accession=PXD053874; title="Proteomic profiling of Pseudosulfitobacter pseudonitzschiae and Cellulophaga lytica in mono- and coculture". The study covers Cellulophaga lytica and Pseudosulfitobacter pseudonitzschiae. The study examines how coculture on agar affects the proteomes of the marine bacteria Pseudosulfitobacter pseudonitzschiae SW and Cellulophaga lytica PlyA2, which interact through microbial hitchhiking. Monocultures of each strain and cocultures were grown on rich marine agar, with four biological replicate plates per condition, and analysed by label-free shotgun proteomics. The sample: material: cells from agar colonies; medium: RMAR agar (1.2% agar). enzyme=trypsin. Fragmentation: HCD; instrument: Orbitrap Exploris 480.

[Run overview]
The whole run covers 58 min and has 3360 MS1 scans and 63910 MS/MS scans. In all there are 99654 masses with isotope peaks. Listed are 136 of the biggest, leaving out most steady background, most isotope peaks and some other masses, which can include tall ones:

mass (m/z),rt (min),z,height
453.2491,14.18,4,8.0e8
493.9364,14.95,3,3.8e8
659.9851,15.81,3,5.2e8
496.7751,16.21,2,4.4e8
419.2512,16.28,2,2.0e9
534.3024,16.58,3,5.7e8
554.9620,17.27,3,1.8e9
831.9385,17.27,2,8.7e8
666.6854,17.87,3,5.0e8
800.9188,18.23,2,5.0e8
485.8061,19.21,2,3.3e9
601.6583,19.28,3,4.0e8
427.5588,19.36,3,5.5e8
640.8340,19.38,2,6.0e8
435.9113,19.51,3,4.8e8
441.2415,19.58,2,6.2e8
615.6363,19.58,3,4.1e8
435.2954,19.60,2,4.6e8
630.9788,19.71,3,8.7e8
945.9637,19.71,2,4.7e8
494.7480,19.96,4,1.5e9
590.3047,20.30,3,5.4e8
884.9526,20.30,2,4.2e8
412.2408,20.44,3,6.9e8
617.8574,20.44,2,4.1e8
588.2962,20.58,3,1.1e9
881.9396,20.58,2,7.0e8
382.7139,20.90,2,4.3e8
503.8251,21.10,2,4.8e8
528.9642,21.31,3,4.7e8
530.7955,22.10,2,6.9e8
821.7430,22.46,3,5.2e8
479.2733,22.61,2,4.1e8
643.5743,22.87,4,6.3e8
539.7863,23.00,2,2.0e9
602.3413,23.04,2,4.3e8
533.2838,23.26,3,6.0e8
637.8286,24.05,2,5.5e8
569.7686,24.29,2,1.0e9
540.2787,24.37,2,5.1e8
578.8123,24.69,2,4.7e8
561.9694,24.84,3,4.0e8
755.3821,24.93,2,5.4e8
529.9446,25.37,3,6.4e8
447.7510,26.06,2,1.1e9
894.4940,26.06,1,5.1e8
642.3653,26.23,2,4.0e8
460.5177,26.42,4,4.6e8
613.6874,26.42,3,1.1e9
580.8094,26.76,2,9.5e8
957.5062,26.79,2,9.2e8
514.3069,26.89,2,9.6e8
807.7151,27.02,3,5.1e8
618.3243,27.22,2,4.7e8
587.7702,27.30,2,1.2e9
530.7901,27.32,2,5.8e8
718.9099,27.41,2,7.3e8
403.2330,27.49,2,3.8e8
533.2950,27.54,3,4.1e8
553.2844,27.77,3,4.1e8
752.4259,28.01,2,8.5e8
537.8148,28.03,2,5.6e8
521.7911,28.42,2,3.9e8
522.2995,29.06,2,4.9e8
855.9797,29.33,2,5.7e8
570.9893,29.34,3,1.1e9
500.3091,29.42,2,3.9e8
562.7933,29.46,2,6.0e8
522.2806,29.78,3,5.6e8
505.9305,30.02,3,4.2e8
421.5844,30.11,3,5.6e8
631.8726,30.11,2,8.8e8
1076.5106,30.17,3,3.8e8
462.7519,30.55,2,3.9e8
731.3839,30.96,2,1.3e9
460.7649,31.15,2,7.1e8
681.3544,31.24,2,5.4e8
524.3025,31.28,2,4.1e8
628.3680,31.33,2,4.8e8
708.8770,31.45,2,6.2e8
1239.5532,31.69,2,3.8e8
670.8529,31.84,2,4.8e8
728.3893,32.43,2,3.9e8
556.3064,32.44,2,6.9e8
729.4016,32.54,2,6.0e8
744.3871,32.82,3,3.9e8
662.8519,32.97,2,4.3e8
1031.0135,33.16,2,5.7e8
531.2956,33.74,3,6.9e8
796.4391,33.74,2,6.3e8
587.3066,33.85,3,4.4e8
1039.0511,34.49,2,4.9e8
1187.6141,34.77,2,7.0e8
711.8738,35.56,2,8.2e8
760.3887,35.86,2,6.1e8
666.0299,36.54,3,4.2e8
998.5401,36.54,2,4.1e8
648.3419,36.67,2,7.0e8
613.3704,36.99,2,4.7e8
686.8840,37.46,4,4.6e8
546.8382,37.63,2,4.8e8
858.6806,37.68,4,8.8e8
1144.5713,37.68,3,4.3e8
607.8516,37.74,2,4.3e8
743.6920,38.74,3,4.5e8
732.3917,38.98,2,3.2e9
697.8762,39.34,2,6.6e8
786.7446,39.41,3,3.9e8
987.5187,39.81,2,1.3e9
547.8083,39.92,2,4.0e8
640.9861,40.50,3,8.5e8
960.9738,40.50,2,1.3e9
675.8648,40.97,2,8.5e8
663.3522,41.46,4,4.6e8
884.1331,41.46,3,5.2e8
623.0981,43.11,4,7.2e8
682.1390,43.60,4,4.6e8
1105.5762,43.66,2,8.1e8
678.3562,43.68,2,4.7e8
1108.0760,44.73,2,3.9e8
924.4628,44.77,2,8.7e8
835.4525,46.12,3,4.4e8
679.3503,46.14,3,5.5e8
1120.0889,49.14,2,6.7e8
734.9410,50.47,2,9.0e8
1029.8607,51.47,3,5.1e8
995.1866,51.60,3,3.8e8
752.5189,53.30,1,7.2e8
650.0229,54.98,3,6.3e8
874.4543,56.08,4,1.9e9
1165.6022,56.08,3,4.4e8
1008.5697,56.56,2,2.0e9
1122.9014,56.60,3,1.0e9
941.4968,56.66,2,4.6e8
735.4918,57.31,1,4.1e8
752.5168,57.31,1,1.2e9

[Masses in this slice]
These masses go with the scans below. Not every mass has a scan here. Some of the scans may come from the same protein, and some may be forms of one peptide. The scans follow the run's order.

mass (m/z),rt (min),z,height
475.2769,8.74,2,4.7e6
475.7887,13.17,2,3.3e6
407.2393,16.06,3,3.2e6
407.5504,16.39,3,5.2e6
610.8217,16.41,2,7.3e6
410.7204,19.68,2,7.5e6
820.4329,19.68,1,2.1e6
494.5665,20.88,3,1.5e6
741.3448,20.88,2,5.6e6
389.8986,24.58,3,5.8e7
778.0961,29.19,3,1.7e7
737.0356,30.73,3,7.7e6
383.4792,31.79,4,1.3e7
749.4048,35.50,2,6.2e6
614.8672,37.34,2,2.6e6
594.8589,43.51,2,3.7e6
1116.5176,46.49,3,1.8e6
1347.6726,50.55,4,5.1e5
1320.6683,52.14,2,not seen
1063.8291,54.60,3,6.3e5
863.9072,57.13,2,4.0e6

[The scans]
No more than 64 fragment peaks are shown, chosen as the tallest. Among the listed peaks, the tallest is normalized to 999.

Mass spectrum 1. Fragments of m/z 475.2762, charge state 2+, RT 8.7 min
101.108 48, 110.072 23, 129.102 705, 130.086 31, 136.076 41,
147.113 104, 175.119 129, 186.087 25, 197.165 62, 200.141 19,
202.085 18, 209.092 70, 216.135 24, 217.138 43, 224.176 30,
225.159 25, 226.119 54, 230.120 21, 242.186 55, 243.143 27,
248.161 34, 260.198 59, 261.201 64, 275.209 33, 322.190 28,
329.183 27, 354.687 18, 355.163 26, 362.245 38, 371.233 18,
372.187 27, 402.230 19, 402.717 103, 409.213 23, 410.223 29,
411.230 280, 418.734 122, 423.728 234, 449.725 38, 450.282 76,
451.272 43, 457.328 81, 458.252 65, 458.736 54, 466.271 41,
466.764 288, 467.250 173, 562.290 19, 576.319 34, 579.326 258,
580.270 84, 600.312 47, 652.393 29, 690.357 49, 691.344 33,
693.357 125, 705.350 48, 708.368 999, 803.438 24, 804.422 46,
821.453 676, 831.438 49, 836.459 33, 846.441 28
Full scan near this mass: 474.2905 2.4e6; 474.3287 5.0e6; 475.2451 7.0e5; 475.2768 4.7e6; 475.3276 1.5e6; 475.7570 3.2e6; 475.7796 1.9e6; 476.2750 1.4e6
What each peak is: 147.113 is y1 +K, 450.282 is y3 +FR, 579.326 is y4 +E, 708.368 is y5 +E, 354.687 is y5++, 821.453 is y6 +L, 411.230 is y6++, 242.186 is b2 +KL, 371.233 is b3 +E, 803.438 is b6 +EFR, 402.230 is b6++, 129.102 is y1-H2O, 130.086 is y1-NH3, 562.290 is y4-NH3, 690.357 is y5-H2O, 691.344 is y5-NH3, 804.422 is y6-NH3, 402.717 is y6-NH3++, 224.176 is b2-H2O, 225.159 is b2-NH3, 101.108 is a1, 466.271 is prec-H2O++, 466.764 is prec-NH3++
Candidates, best first:
#1 KLEEFRK (prob. 90%)
Protein: DUF4369 domain-containing protein (Celly_0509, F0RA15)

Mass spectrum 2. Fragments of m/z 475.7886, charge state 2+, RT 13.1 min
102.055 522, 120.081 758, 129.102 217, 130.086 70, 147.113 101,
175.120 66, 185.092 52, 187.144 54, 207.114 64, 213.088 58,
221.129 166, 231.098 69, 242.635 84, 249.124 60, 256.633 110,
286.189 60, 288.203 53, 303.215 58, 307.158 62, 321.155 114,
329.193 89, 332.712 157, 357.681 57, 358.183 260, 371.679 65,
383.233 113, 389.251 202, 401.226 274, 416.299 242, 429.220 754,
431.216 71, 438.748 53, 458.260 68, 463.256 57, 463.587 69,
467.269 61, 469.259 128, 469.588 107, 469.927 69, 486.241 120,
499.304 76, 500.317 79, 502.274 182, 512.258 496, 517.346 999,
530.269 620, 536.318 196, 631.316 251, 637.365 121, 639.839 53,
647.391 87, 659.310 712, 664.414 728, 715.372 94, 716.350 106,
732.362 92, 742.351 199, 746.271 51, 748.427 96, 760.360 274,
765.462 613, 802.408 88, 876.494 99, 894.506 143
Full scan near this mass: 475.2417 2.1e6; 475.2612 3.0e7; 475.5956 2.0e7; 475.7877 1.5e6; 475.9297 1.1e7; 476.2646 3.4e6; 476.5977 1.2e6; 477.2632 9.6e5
What each peak is: 147.113 is y1 +K, 664.414 is y5, 765.462 is y6 +T, 383.233 is y6++, 129.102 is y1-H2O, 130.086 is y1-NH3, 748.427 is y6-NH3, 467.269 is prec-NH3++
Candidates, best first:
#1 KGTLYLQK (prob. 85%)
Protein: DUF4369 domain-containing protein (Celly_0509, F0RA15)

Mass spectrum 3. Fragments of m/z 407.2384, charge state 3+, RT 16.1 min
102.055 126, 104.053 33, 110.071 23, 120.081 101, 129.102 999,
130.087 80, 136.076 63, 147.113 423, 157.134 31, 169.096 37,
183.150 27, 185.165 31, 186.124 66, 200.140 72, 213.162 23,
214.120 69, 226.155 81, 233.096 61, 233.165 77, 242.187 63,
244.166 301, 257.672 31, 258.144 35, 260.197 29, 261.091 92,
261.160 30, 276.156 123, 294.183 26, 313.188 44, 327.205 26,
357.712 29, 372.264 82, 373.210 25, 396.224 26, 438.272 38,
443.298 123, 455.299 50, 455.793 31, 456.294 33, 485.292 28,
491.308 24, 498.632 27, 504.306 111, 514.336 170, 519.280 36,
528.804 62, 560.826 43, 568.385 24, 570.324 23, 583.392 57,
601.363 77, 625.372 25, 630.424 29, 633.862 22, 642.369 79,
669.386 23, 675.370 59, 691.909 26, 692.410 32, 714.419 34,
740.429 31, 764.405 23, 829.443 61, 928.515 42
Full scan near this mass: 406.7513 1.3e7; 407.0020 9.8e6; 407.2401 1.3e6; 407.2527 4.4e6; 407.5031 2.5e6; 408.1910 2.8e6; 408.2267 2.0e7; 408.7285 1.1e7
What each peak is: no ion series assigned
Candidates, best first: no reliable match
Some peaks fit a peptide that may have been co-isolated: IKVNIKVDAEAAKPK (4+), giving 147.113 is y1, 242.187 is b2, 244.166 is y2, 443.298 is y4, 455.299 is b4, 514.336 is y5, 568.385 is b5, 714.419 is y7, 829.443 is y8, 928.515 is y9

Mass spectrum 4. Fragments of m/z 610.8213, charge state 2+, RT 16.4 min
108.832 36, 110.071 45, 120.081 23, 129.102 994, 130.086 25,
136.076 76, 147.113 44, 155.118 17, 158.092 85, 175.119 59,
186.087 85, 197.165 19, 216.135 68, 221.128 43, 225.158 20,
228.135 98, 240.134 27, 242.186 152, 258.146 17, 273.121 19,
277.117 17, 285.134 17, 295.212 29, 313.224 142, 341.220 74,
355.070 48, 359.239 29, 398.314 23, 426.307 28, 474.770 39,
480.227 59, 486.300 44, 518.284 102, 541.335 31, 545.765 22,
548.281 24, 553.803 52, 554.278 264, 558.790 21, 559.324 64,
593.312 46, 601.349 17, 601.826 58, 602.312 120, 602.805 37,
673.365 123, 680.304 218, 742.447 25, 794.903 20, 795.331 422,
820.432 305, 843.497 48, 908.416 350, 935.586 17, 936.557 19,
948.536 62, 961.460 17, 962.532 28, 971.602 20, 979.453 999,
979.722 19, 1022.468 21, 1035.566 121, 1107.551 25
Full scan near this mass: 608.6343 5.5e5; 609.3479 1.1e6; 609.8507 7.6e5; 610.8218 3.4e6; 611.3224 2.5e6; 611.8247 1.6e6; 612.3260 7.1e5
What each peak is: 175.119 is y1 +R, 359.239 is y3 +AL, 559.324 is y5 +AE, 673.365 is y6 +N, 820.432 is y7 +F, 948.536 is y8 +K, 474.770 is y8++, 1035.566 is y9 +S, 518.284 is y9++, 553.803 is y10++ +A, 186.087 is b2 +NA, 273.121 is b3 +S, 548.281 is b5 +KF, 158.092 is a2, 601.826 is prec-H2O++, 602.312 is prec-NH3++, 120.081 is imm F
Candidates, best first:
#1 NASKFNAEALR (prob. 90%)
Protein: DUF4369 domain-containing protein (Celly_0509, F0RA15)

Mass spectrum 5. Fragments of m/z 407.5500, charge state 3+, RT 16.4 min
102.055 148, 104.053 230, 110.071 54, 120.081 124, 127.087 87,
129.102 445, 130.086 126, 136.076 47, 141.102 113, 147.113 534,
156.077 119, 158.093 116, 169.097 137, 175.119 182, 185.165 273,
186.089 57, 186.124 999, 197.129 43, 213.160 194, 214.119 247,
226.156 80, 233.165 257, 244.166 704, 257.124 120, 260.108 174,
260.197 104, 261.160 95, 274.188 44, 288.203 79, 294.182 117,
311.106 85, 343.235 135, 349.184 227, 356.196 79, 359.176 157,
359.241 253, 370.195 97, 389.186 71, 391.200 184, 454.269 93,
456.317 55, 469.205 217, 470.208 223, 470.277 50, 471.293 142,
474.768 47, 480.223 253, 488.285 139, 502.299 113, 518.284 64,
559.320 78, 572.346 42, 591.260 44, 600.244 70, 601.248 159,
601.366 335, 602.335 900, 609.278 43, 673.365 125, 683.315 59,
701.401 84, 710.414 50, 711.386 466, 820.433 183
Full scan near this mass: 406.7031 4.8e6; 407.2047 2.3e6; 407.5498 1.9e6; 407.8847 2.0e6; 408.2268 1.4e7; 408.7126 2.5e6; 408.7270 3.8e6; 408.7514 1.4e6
The same neutral mass as scan 4, in a different charge state and at about the same time. Recurring here: that scan's b2, y1, y3, y5, y6, y7, y8++ and y9++.
What each peak is: 175.119 is y1 +R, 288.203 is y2 +L, 359.241 is y3 +A, 488.285 is y4 +E, 559.320 is y5 +A, 673.365 is y6 +N, 820.433 is y7 +F, 474.768 is y8++ +K, 518.284 is y9++ +S, 186.089 is b2 +NA, 470.277 is y4-H2O, 158.093 is a2, 102.055 is imm E, 120.081 is imm F
Candidates, best first:
#1 NASKFNAEALR (prob. 90%)
Protein: DUF4369 domain-containing protein (Celly_0509, F0RA15)
Likely co-fragmented peptide: NVMQVPK (2+), giving 147.113 is y1, 214.119 is b2, 244.166 is y2, 343.235 is y3, 471.293 is y4, 602.335 is y5, 701.401 is y6

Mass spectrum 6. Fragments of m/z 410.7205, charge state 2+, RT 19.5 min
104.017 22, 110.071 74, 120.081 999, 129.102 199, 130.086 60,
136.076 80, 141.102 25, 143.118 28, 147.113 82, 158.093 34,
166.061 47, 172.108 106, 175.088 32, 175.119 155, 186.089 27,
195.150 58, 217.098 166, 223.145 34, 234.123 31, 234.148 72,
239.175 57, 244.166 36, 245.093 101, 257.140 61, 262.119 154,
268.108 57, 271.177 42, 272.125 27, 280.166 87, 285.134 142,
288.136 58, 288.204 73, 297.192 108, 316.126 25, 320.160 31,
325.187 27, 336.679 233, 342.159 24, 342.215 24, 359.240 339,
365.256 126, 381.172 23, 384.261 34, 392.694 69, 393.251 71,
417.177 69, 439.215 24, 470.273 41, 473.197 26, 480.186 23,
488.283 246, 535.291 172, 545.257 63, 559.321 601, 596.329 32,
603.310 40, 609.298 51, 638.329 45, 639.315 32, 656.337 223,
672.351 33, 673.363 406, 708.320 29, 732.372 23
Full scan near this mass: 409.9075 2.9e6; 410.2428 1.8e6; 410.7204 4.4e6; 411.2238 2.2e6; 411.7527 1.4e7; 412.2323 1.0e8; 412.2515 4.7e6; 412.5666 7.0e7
Against scan 4, this peptide measures about 400.20 Da lighter. Shared peaks include that scan's y1, y3, y5 and y6.
What each peak is: 175.119 is y1 +R, 288.204 is y2 +L, 359.240 is y3 +A, 488.283 is y4 +E, 559.321 is y5 +A, 280.166 is y5++, 673.363 is y6 +N, 262.119 is b2 +FN, 158.093 is y1-NH3, 271.177 is y2-NH3, 342.215 is y3-NH3, 470.273 is y4-H2O, 656.337 is y6-NH3, 245.093 is b2-NH3, 316.126 is b3-NH3, 234.123 is a2, 186.089 is NA internal, 272.125 is AEA internal, 120.081 is imm F
Candidates, best first:
#1 FNAEALR (prob. 99%)
Protein: DUF4369 domain-containing protein (Celly_0509, F0RA15)

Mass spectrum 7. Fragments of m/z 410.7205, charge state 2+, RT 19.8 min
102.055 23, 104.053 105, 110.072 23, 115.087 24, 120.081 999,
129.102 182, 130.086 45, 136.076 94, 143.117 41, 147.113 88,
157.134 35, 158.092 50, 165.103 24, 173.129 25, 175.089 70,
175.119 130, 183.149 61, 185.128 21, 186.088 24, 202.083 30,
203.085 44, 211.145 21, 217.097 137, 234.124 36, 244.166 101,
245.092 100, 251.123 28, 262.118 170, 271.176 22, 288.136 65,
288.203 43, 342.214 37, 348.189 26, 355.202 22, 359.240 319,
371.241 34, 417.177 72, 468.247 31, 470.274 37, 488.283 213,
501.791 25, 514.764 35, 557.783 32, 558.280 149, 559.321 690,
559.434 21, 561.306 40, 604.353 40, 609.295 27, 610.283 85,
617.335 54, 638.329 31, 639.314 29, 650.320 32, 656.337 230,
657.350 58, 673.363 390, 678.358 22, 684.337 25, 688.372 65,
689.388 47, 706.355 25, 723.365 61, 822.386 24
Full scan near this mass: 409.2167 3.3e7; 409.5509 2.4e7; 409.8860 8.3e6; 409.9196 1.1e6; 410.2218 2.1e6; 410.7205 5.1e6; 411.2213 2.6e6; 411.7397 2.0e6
The same precursor as scan 6 and at about the same time. The peaks in common include that scan's b2, y1, y2, y3, y4, y5 and y6.
What each peak is: 175.119 is y1 +R, 288.203 is y2 +L, 359.240 is y3 +A, 488.283 is y4 +E, 559.321 is y5 +A, 673.363 is y6 +N, 262.118 is b2 +FN, 158.092 is y1-NH3, 271.176 is y2-NH3, 342.214 is y3-NH3, 470.274 is y4-H2O, 656.337 is y6-NH3, 245.092 is b2-NH3, 234.124 is a2, 157.134 is AL-CO internal, 185.128 is AL internal, 186.088 is NA internal, 102.055 is imm E, 120.081 is imm F
Candidates, best first:
#1 FNAEALR (prob. 99%)
Protein: DUF4369 domain-containing protein (Celly_0509, F0RA15)

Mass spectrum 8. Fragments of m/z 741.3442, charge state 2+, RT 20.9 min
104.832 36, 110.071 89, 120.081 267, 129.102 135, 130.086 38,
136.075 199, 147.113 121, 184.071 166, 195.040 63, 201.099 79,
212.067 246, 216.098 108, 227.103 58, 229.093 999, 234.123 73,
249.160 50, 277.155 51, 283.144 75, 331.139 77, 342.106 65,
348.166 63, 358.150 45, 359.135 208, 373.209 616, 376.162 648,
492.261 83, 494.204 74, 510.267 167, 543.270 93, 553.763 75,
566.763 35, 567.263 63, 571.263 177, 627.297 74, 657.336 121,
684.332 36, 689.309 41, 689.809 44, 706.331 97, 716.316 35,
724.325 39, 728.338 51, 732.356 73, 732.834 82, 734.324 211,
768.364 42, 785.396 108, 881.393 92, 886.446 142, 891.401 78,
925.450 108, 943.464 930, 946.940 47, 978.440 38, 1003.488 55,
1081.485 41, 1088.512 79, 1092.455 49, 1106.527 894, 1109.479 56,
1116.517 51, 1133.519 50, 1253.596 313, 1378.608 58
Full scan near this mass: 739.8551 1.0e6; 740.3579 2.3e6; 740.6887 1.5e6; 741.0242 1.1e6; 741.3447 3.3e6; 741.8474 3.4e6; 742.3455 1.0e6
What each peak is: 147.113 is y1 +K, 373.209 is y3 +PE, 510.267 is y4 +H, 657.336 is y5 +F, 785.396 is y6 +Q, 886.446 is y7 +T, 943.464 is y8 +G, 1106.527 is y9 +Y, 553.763 is y9++, 1253.596 is y10 +F, 627.297 is y10++, 229.093 is b2 +NN, 376.162 is b3 +F, 1109.479 is b9, 129.102 is y1-H2O, 130.086 is y1-NH3, 492.261 is y4-H2O, 768.364 is y6-NH3, 925.450 is y8-H2O, 1088.512 is y9-H2O, 212.067 is b2-NH3, 358.150 is b3-H2O, 359.135 is b3-NH3, 1092.455 is b9-NH3, 201.099 is a2, 348.166 is a3, 1081.485 is a9, 732.834 is prec-NH3++, 227.103 is PE internal, 110.071 is imm H, 120.081 is imm F, 136.075 is imm Y
Candidates, best first:
#1 NNFYGTQFHPEK (prob. 99%)
Protein: Imidazole glycerol phosphate synthase subunit HisH (hisH, F0RCP0)

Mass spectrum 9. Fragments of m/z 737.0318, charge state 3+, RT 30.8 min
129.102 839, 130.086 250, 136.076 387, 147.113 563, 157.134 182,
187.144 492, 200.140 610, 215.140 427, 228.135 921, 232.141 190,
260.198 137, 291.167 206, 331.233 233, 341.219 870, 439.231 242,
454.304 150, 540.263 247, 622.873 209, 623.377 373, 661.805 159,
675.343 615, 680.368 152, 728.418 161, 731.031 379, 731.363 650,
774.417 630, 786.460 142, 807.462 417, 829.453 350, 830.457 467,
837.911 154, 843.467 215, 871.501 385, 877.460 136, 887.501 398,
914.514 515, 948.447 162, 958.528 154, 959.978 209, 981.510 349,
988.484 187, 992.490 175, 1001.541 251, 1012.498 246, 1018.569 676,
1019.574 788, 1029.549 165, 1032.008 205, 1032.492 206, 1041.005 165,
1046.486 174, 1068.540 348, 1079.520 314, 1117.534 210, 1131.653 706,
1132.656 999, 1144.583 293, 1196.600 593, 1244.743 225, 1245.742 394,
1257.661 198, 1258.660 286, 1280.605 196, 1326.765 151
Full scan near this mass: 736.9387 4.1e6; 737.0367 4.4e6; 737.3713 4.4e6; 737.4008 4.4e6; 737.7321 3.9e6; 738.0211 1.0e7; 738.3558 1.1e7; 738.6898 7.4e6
What each peak is: 147.113 is y1 +K, 291.167 is y3 +GS, 877.460 is y8, 439.231 is y8++, 992.490 is y9 +D, 1079.520 is y10 +S, 540.263 is y10++, 661.805 is y12++ +NE, 675.343 is b5, 774.417 is b6 +V, 887.501 is b7 +L, 1001.541 is b8 +N, 837.911 is b14++, 959.978 is b16++ +IM, 988.484 is b17++ +G, 1032.008 is b18++ +S, 129.102 is y1-H2O, 130.086 is y1-NH3, 731.031 is prec-H2O+++, 731.363 is prec-NH3+++
Candidates, best first:
#1 IRFEEVLNESDADRIMGSK (prob. 90%)
Protein: Ribosome maturation factor RimM (rimM, F0RAW7)
Likely co-fragmented peptide: NLIIFGTRPEAIK (2+), giving 228.135 is b2, 260.198 is y2, 331.233 is y3, 341.219 is b3, 454.304 is b4, 871.501 is y8, 1018.569 is y9, 1131.653 is y10, 1244.743 is y11

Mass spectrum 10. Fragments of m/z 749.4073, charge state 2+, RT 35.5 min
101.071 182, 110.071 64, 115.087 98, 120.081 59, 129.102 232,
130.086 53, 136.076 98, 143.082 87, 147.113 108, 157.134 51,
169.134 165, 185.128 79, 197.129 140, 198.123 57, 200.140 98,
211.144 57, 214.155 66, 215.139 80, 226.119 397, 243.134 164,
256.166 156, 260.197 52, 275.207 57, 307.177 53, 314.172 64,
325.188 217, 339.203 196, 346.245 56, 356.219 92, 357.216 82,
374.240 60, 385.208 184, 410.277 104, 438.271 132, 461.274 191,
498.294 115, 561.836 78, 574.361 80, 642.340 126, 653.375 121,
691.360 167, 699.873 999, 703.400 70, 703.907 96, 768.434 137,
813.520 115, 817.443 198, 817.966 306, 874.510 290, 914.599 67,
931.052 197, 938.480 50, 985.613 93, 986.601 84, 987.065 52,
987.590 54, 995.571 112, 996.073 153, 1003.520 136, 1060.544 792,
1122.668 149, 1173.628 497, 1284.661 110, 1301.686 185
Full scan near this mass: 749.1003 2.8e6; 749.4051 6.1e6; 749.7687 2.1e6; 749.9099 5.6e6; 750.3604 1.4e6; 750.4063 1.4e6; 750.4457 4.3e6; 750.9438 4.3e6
What each peak is: 147.113 is y1 +K, 260.197 is y2 +L, 374.240 is y3 +N, 461.274 is y4 +S, 574.361 is y5 +I, 703.400 is y6 +E, 817.443 is y7 +N, 1003.520 is y8 +W, 1060.544 is y9 +G, 1173.628 is y10 +I, 1301.686 is y11 +Q, 699.873 is y12++ +P, 197.129 is b2 +VP, 325.188 is b3 +Q, 438.271 is b4 +I, 129.102 is y1-H2O, 130.086 is y1-NH3, 357.216 is y3-NH3, 1284.661 is y11-NH3, 642.340 is y11-H2O++, 691.360 is y12-NH3++, 307.177 is b3-H2O, 169.134 is a2, 410.277 is a4, 198.123 is PQ-CO internal, 215.139 is EI-CO internal, 226.119 is PQ internal, 243.134 is EI internal, 339.203 is PQI internal, 101.071 is imm Q
Candidates, best first:
#1 VPQIGWNEISNLK (prob. 99%)
Protein: Imidazole glycerol phosphate synthase subunit HisH (hisH, F0RCP0)

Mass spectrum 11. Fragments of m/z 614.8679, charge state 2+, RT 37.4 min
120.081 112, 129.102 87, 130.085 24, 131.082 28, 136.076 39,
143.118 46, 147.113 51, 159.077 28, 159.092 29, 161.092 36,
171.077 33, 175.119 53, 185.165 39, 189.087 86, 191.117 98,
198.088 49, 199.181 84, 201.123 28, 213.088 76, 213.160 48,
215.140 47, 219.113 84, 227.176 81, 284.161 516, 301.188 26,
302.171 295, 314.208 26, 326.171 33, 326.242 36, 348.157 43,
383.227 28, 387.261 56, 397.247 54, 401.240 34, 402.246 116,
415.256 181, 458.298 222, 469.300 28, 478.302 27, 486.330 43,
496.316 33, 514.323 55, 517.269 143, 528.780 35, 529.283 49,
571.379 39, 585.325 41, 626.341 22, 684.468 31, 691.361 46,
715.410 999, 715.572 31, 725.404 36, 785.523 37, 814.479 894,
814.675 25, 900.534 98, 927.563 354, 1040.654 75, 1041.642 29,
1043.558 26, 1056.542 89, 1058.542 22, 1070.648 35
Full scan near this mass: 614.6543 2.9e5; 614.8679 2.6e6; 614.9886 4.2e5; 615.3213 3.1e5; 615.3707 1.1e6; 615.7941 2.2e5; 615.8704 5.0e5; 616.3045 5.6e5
What each peak is: 147.113 is y1 +K, 458.298 is y4 +PTL, 571.379 is y5 +I, 684.468 is y6 +L, 785.523 is y7 +T, 900.534 is y8 +D, 1070.648 is y10 +GL, 159.077 is b2 +AS, 129.102 is y1-H2O, 130.085 is y1-NH3, 198.088 is b3-H2O, 131.082 is a2
Candidates, best first:
#1 ASGLDTLIPTLK (prob. 80%)
Protein: Imidazole glycerol phosphate synthase subunit HisH (hisH, F0RCP0), if the peptide is right

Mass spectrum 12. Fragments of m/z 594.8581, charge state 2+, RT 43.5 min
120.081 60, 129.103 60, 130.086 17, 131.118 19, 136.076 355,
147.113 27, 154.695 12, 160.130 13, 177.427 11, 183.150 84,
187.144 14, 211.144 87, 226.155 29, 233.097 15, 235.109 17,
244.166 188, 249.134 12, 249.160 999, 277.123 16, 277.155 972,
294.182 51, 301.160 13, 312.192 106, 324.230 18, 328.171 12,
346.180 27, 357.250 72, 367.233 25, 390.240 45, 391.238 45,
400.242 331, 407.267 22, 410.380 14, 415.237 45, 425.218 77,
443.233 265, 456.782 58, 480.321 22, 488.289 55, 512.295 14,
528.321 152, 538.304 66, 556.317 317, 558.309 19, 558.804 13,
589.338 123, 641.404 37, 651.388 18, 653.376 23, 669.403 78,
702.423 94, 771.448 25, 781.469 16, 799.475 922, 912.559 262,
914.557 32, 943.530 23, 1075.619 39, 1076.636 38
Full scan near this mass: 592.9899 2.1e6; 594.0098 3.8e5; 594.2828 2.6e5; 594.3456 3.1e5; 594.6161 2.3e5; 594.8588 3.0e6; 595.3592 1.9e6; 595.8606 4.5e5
What each peak is: 147.113 is y1 +K, 244.166 is y2 +P, 357.250 is y3 +L, 488.289 is y4 +M, 589.338 is y5 +T, 702.423 is y6 +L, 799.475 is y7 +P, 400.242 is y7++, 912.559 is y8 +L, 456.782 is y8++, 1075.619 is y9 +Y, 277.155 is b2 +LY, 390.240 is b3 +L, 129.103 is y1-H2O, 130.086 is y1-NH3, 226.155 is y2-H2O, 781.469 is y7-H2O, 391.238 is y7-H2O++, 249.160 is a2, 183.150 is LP-CO internal, 211.144 is LP internal, 233.097 is TM internal, 294.182 is PLT-H2O internal, 312.192 is PLT internal, 324.230 is LPL internal, 328.171 is LTM-H2O internal, 346.180 is LTM internal, 443.233 is PLTM internal, 556.317 is PLTML internal, 136.076 is imm Y
Candidates, best first:
#1 LYLPLTMLPK (prob. 99%)
Protein: Ribosome maturation factor RimM (rimM, F0RAW7)

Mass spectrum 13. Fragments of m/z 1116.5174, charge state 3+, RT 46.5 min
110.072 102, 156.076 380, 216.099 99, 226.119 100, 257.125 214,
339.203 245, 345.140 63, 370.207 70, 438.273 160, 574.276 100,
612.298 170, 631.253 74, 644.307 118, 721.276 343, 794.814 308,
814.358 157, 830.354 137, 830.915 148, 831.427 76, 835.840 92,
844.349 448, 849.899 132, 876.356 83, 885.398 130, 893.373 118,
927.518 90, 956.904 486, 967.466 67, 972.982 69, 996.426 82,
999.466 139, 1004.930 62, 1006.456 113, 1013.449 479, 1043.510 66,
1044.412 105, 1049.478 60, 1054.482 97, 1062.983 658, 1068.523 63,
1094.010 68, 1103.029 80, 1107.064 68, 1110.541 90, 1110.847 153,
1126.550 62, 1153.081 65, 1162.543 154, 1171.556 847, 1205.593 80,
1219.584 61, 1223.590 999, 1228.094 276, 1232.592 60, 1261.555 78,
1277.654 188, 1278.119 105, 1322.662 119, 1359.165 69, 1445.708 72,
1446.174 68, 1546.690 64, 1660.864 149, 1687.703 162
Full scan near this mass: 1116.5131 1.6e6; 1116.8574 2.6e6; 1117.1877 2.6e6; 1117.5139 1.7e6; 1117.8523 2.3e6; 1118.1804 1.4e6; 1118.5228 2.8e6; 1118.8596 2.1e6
What each peak is: no ion series assigned
Candidates, best first: not identified

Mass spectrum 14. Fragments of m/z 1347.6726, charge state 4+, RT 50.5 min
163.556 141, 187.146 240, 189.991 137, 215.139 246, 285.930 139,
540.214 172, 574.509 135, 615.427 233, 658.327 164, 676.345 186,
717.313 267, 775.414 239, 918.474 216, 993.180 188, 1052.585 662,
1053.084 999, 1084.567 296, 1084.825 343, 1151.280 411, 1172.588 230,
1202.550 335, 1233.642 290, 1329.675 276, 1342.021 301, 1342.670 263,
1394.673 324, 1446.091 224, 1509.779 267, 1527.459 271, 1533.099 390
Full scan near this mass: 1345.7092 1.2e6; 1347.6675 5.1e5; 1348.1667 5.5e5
What each peak is: no ion series assigned
Candidates, best first: no confident match

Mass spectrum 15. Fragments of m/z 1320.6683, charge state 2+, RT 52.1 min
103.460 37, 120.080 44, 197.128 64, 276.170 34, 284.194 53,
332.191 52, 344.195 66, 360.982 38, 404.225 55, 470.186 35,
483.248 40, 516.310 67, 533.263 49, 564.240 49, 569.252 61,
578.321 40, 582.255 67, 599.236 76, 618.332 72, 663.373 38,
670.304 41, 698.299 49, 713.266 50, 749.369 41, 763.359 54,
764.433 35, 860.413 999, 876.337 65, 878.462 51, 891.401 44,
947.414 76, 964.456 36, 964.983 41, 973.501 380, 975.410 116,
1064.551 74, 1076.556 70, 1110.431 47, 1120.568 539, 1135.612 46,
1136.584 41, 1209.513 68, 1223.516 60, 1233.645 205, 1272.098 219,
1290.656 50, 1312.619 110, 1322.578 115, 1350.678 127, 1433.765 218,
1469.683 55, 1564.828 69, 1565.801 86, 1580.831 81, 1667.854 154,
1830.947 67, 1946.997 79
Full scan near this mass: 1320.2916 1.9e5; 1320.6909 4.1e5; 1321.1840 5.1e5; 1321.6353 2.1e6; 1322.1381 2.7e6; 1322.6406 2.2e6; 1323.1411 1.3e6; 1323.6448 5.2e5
What each peak is: 332.191 is y3 +NAK, 516.310 is y5 +AL, 663.373 is y6 +F, 764.433 is y7 +T, 878.462 is y8 +N, 1064.551 is y9 +W, 1135.612 is y10 +A, 1350.678 is y12 +NT, 1564.828 is y14 +TI, 973.501 is y18++, 1076.556 is b10, 1290.656 is b12 +TI, 1830.947 is y17-H2O, 964.983 is y18-NH3++, 197.128 is b2-H2O, 344.195 is b3-H2O, 120.080 is imm F
Candidates, best first:
#1 ITFFGEPGNITINTAWNTFALNAK (prob. 90%)
Protein: DUF4369 domain-containing protein (Celly_0509, F0RA15)

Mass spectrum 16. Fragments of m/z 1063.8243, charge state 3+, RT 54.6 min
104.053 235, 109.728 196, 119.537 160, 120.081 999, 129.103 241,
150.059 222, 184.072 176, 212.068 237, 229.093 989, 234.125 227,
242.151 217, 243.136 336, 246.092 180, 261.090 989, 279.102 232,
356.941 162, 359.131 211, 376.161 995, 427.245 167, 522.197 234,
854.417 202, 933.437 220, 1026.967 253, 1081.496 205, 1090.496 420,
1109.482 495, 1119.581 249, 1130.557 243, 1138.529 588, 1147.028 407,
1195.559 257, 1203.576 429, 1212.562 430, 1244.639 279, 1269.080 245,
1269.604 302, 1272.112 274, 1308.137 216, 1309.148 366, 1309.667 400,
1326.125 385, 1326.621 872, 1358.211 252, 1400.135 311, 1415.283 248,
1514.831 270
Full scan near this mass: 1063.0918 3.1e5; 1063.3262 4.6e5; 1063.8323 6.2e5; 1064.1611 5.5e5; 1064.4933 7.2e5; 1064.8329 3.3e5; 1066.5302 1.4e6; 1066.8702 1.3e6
Relative to scan 8, the neutral mass is about 1707.78 Da heavier. The peaks in common include that scan's b2, b3 and b9.
What each peak is: 150.059 is y1 +M, 279.102 is y2 +E, 229.093 is b2 +NN, 376.161 is b3 +F, 1109.482 is b9, 933.437 is b16++, 1090.496 is b19++ +GEQ, 1147.028 is b20++ +I, 1203.576 is b21++ +L, 1269.080 is b22++ +M, 1326.125 is b23++ +N, 261.090 is y2-H2O, 212.068 is b2-NH3, 359.131 is b3-NH3, 522.197 is b4-NH3, 1081.496 is b19-H2O++, 1138.529 is b20-NH3++, 242.151 is QI internal, 243.136 is LE internal, 246.092 is MN internal, 104.053 is imm M, 120.081 is imm F, 1326.621 is b23++ isotope
Candidates, best first:
#1 NNFYGTQFHPEKSSEVGEQILMNFLEM (prob. 90%)
Protein: Imidazole glycerol phosphate synthase subunit HisH (hisH, F0RCP0)

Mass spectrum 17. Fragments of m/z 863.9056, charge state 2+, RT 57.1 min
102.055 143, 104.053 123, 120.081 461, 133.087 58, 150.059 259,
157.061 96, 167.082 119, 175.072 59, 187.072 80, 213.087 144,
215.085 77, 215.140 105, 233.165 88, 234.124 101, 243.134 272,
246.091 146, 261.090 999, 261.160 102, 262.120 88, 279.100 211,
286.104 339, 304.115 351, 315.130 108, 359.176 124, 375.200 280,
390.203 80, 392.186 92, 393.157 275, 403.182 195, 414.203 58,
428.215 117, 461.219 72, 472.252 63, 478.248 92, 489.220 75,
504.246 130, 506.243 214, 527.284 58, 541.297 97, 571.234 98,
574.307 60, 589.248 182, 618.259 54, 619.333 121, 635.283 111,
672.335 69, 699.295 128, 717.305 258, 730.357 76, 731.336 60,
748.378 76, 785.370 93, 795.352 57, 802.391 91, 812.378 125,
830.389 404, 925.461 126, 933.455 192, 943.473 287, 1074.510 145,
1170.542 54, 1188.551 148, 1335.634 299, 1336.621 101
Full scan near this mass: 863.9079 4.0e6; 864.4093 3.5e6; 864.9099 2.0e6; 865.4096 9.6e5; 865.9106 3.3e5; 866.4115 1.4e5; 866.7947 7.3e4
What each peak is: 150.059 is y1 +M, 279.100 is y2 +E, 392.186 is y3 +L, 175.072 is b2 +SS, 304.115 is b3 +E, 403.182 is b4 +V, 589.248 is b6 +GE, 717.305 is b7 +Q, 830.389 is b8 +I, 943.473 is b9 +L, 1074.510 is b10 +M, 1188.551 is b11 +N, 1335.634 is b12 +F, 261.090 is y2-H2O, 635.283 is y5-H2O, 157.061 is b2-H2O, 286.104 is b3-H2O, 571.234 is b6-H2O, 699.295 is b7-H2O, 812.378 is b8-H2O, 925.461 is b9-H2O, 1170.542 is b11-H2O, 802.391 is a8, 187.072 is GE internal, 215.140 is LE-CO internal, 233.165 is FL-CO internal, 234.124 is NF-CO internal, 243.134 is LE internal, 246.091 is MN internal, 261.160 is FL internal, 262.120 is NF internal, 315.130 is GEQ internal, 359.176 is LMN internal, 375.200 is NFL internal, 390.203 is FLE internal, 393.157 is MNF internal, 428.215 is GEQI internal, 504.246 is NFLE internal, 506.243 is LMNF internal, 102.055 is imm E, 104.053 is imm M, 120.081 is imm F
Candidates, best first:
#1 SSEVGEQILMNFLEM (prob. 99%)
Protein: Imidazole glycerol phosphate synthase subunit HisH (hisH, F0RCP0)

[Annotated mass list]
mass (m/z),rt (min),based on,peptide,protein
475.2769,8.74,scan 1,KLEEFRK,DUF4369 domain-containing protein (F0RA15)
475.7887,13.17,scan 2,KGTLYLQK,DUF4369 domain-containing protein (F0RA15)
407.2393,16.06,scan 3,unassigned,-
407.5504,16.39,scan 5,NASKFNAEALR,DUF4369 domain-containing protein (F0RA15)
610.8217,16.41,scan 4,NASKFNAEALR,DUF4369 domain-containing protein (F0RA15)
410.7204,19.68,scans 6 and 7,FNAEALR,DUF4369 domain-containing protein (F0RA15)
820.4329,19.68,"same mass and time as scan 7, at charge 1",FNAEALR,DUF4369 domain-containing protein (F0RA15)
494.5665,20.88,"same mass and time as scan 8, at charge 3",NNFYGTQFHPEK,hisH
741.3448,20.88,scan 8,NNFYGTQFHPEK,hisH
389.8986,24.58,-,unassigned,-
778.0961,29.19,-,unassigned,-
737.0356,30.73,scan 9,IRFEEVLNESDADRIMGSK,rimM
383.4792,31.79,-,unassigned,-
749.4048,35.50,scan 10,VPQIGWNEISNLK,hisH
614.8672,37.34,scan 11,ASGLDTLIPTLK (uncertain),"hisH, if the peptide is right"
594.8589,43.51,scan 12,LYLPLTMLPK,rimM
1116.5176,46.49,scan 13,unassigned,-
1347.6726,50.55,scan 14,unassigned,-
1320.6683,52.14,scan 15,ITFFGEPGNITINTAWNTFALNAK,DUF4369 domain-containing protein (F0RA15)
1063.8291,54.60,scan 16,NNFYGTQFHPEKSSEVGEQILMNFLEM,hisH
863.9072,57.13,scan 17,SSEVGEQILMNFLEM,hisH

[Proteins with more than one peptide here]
- Scans 1, 2, 4, 5, 6, 7 and 15: 5 peptides of DUF4369 domain-containing protein (Celly_0509, F0RA15). These scans cover residues 36-43, 91-114 and 123-140 of its 236 residues.
- Scans 8, 10, 16 and 17: 4 peptides of Imidazole glycerol phosphate synthase subunit HisH (hisH, F0RCP0). These scans cover residues 111-123 and 167-193 of its 193 residues. Scan 11 may belong here too.
- Scans 9 and 12: 2 peptides of Ribosome maturation factor RimM (rimM, F0RAW7). These scans cover residues 66-94 of its 175 residues.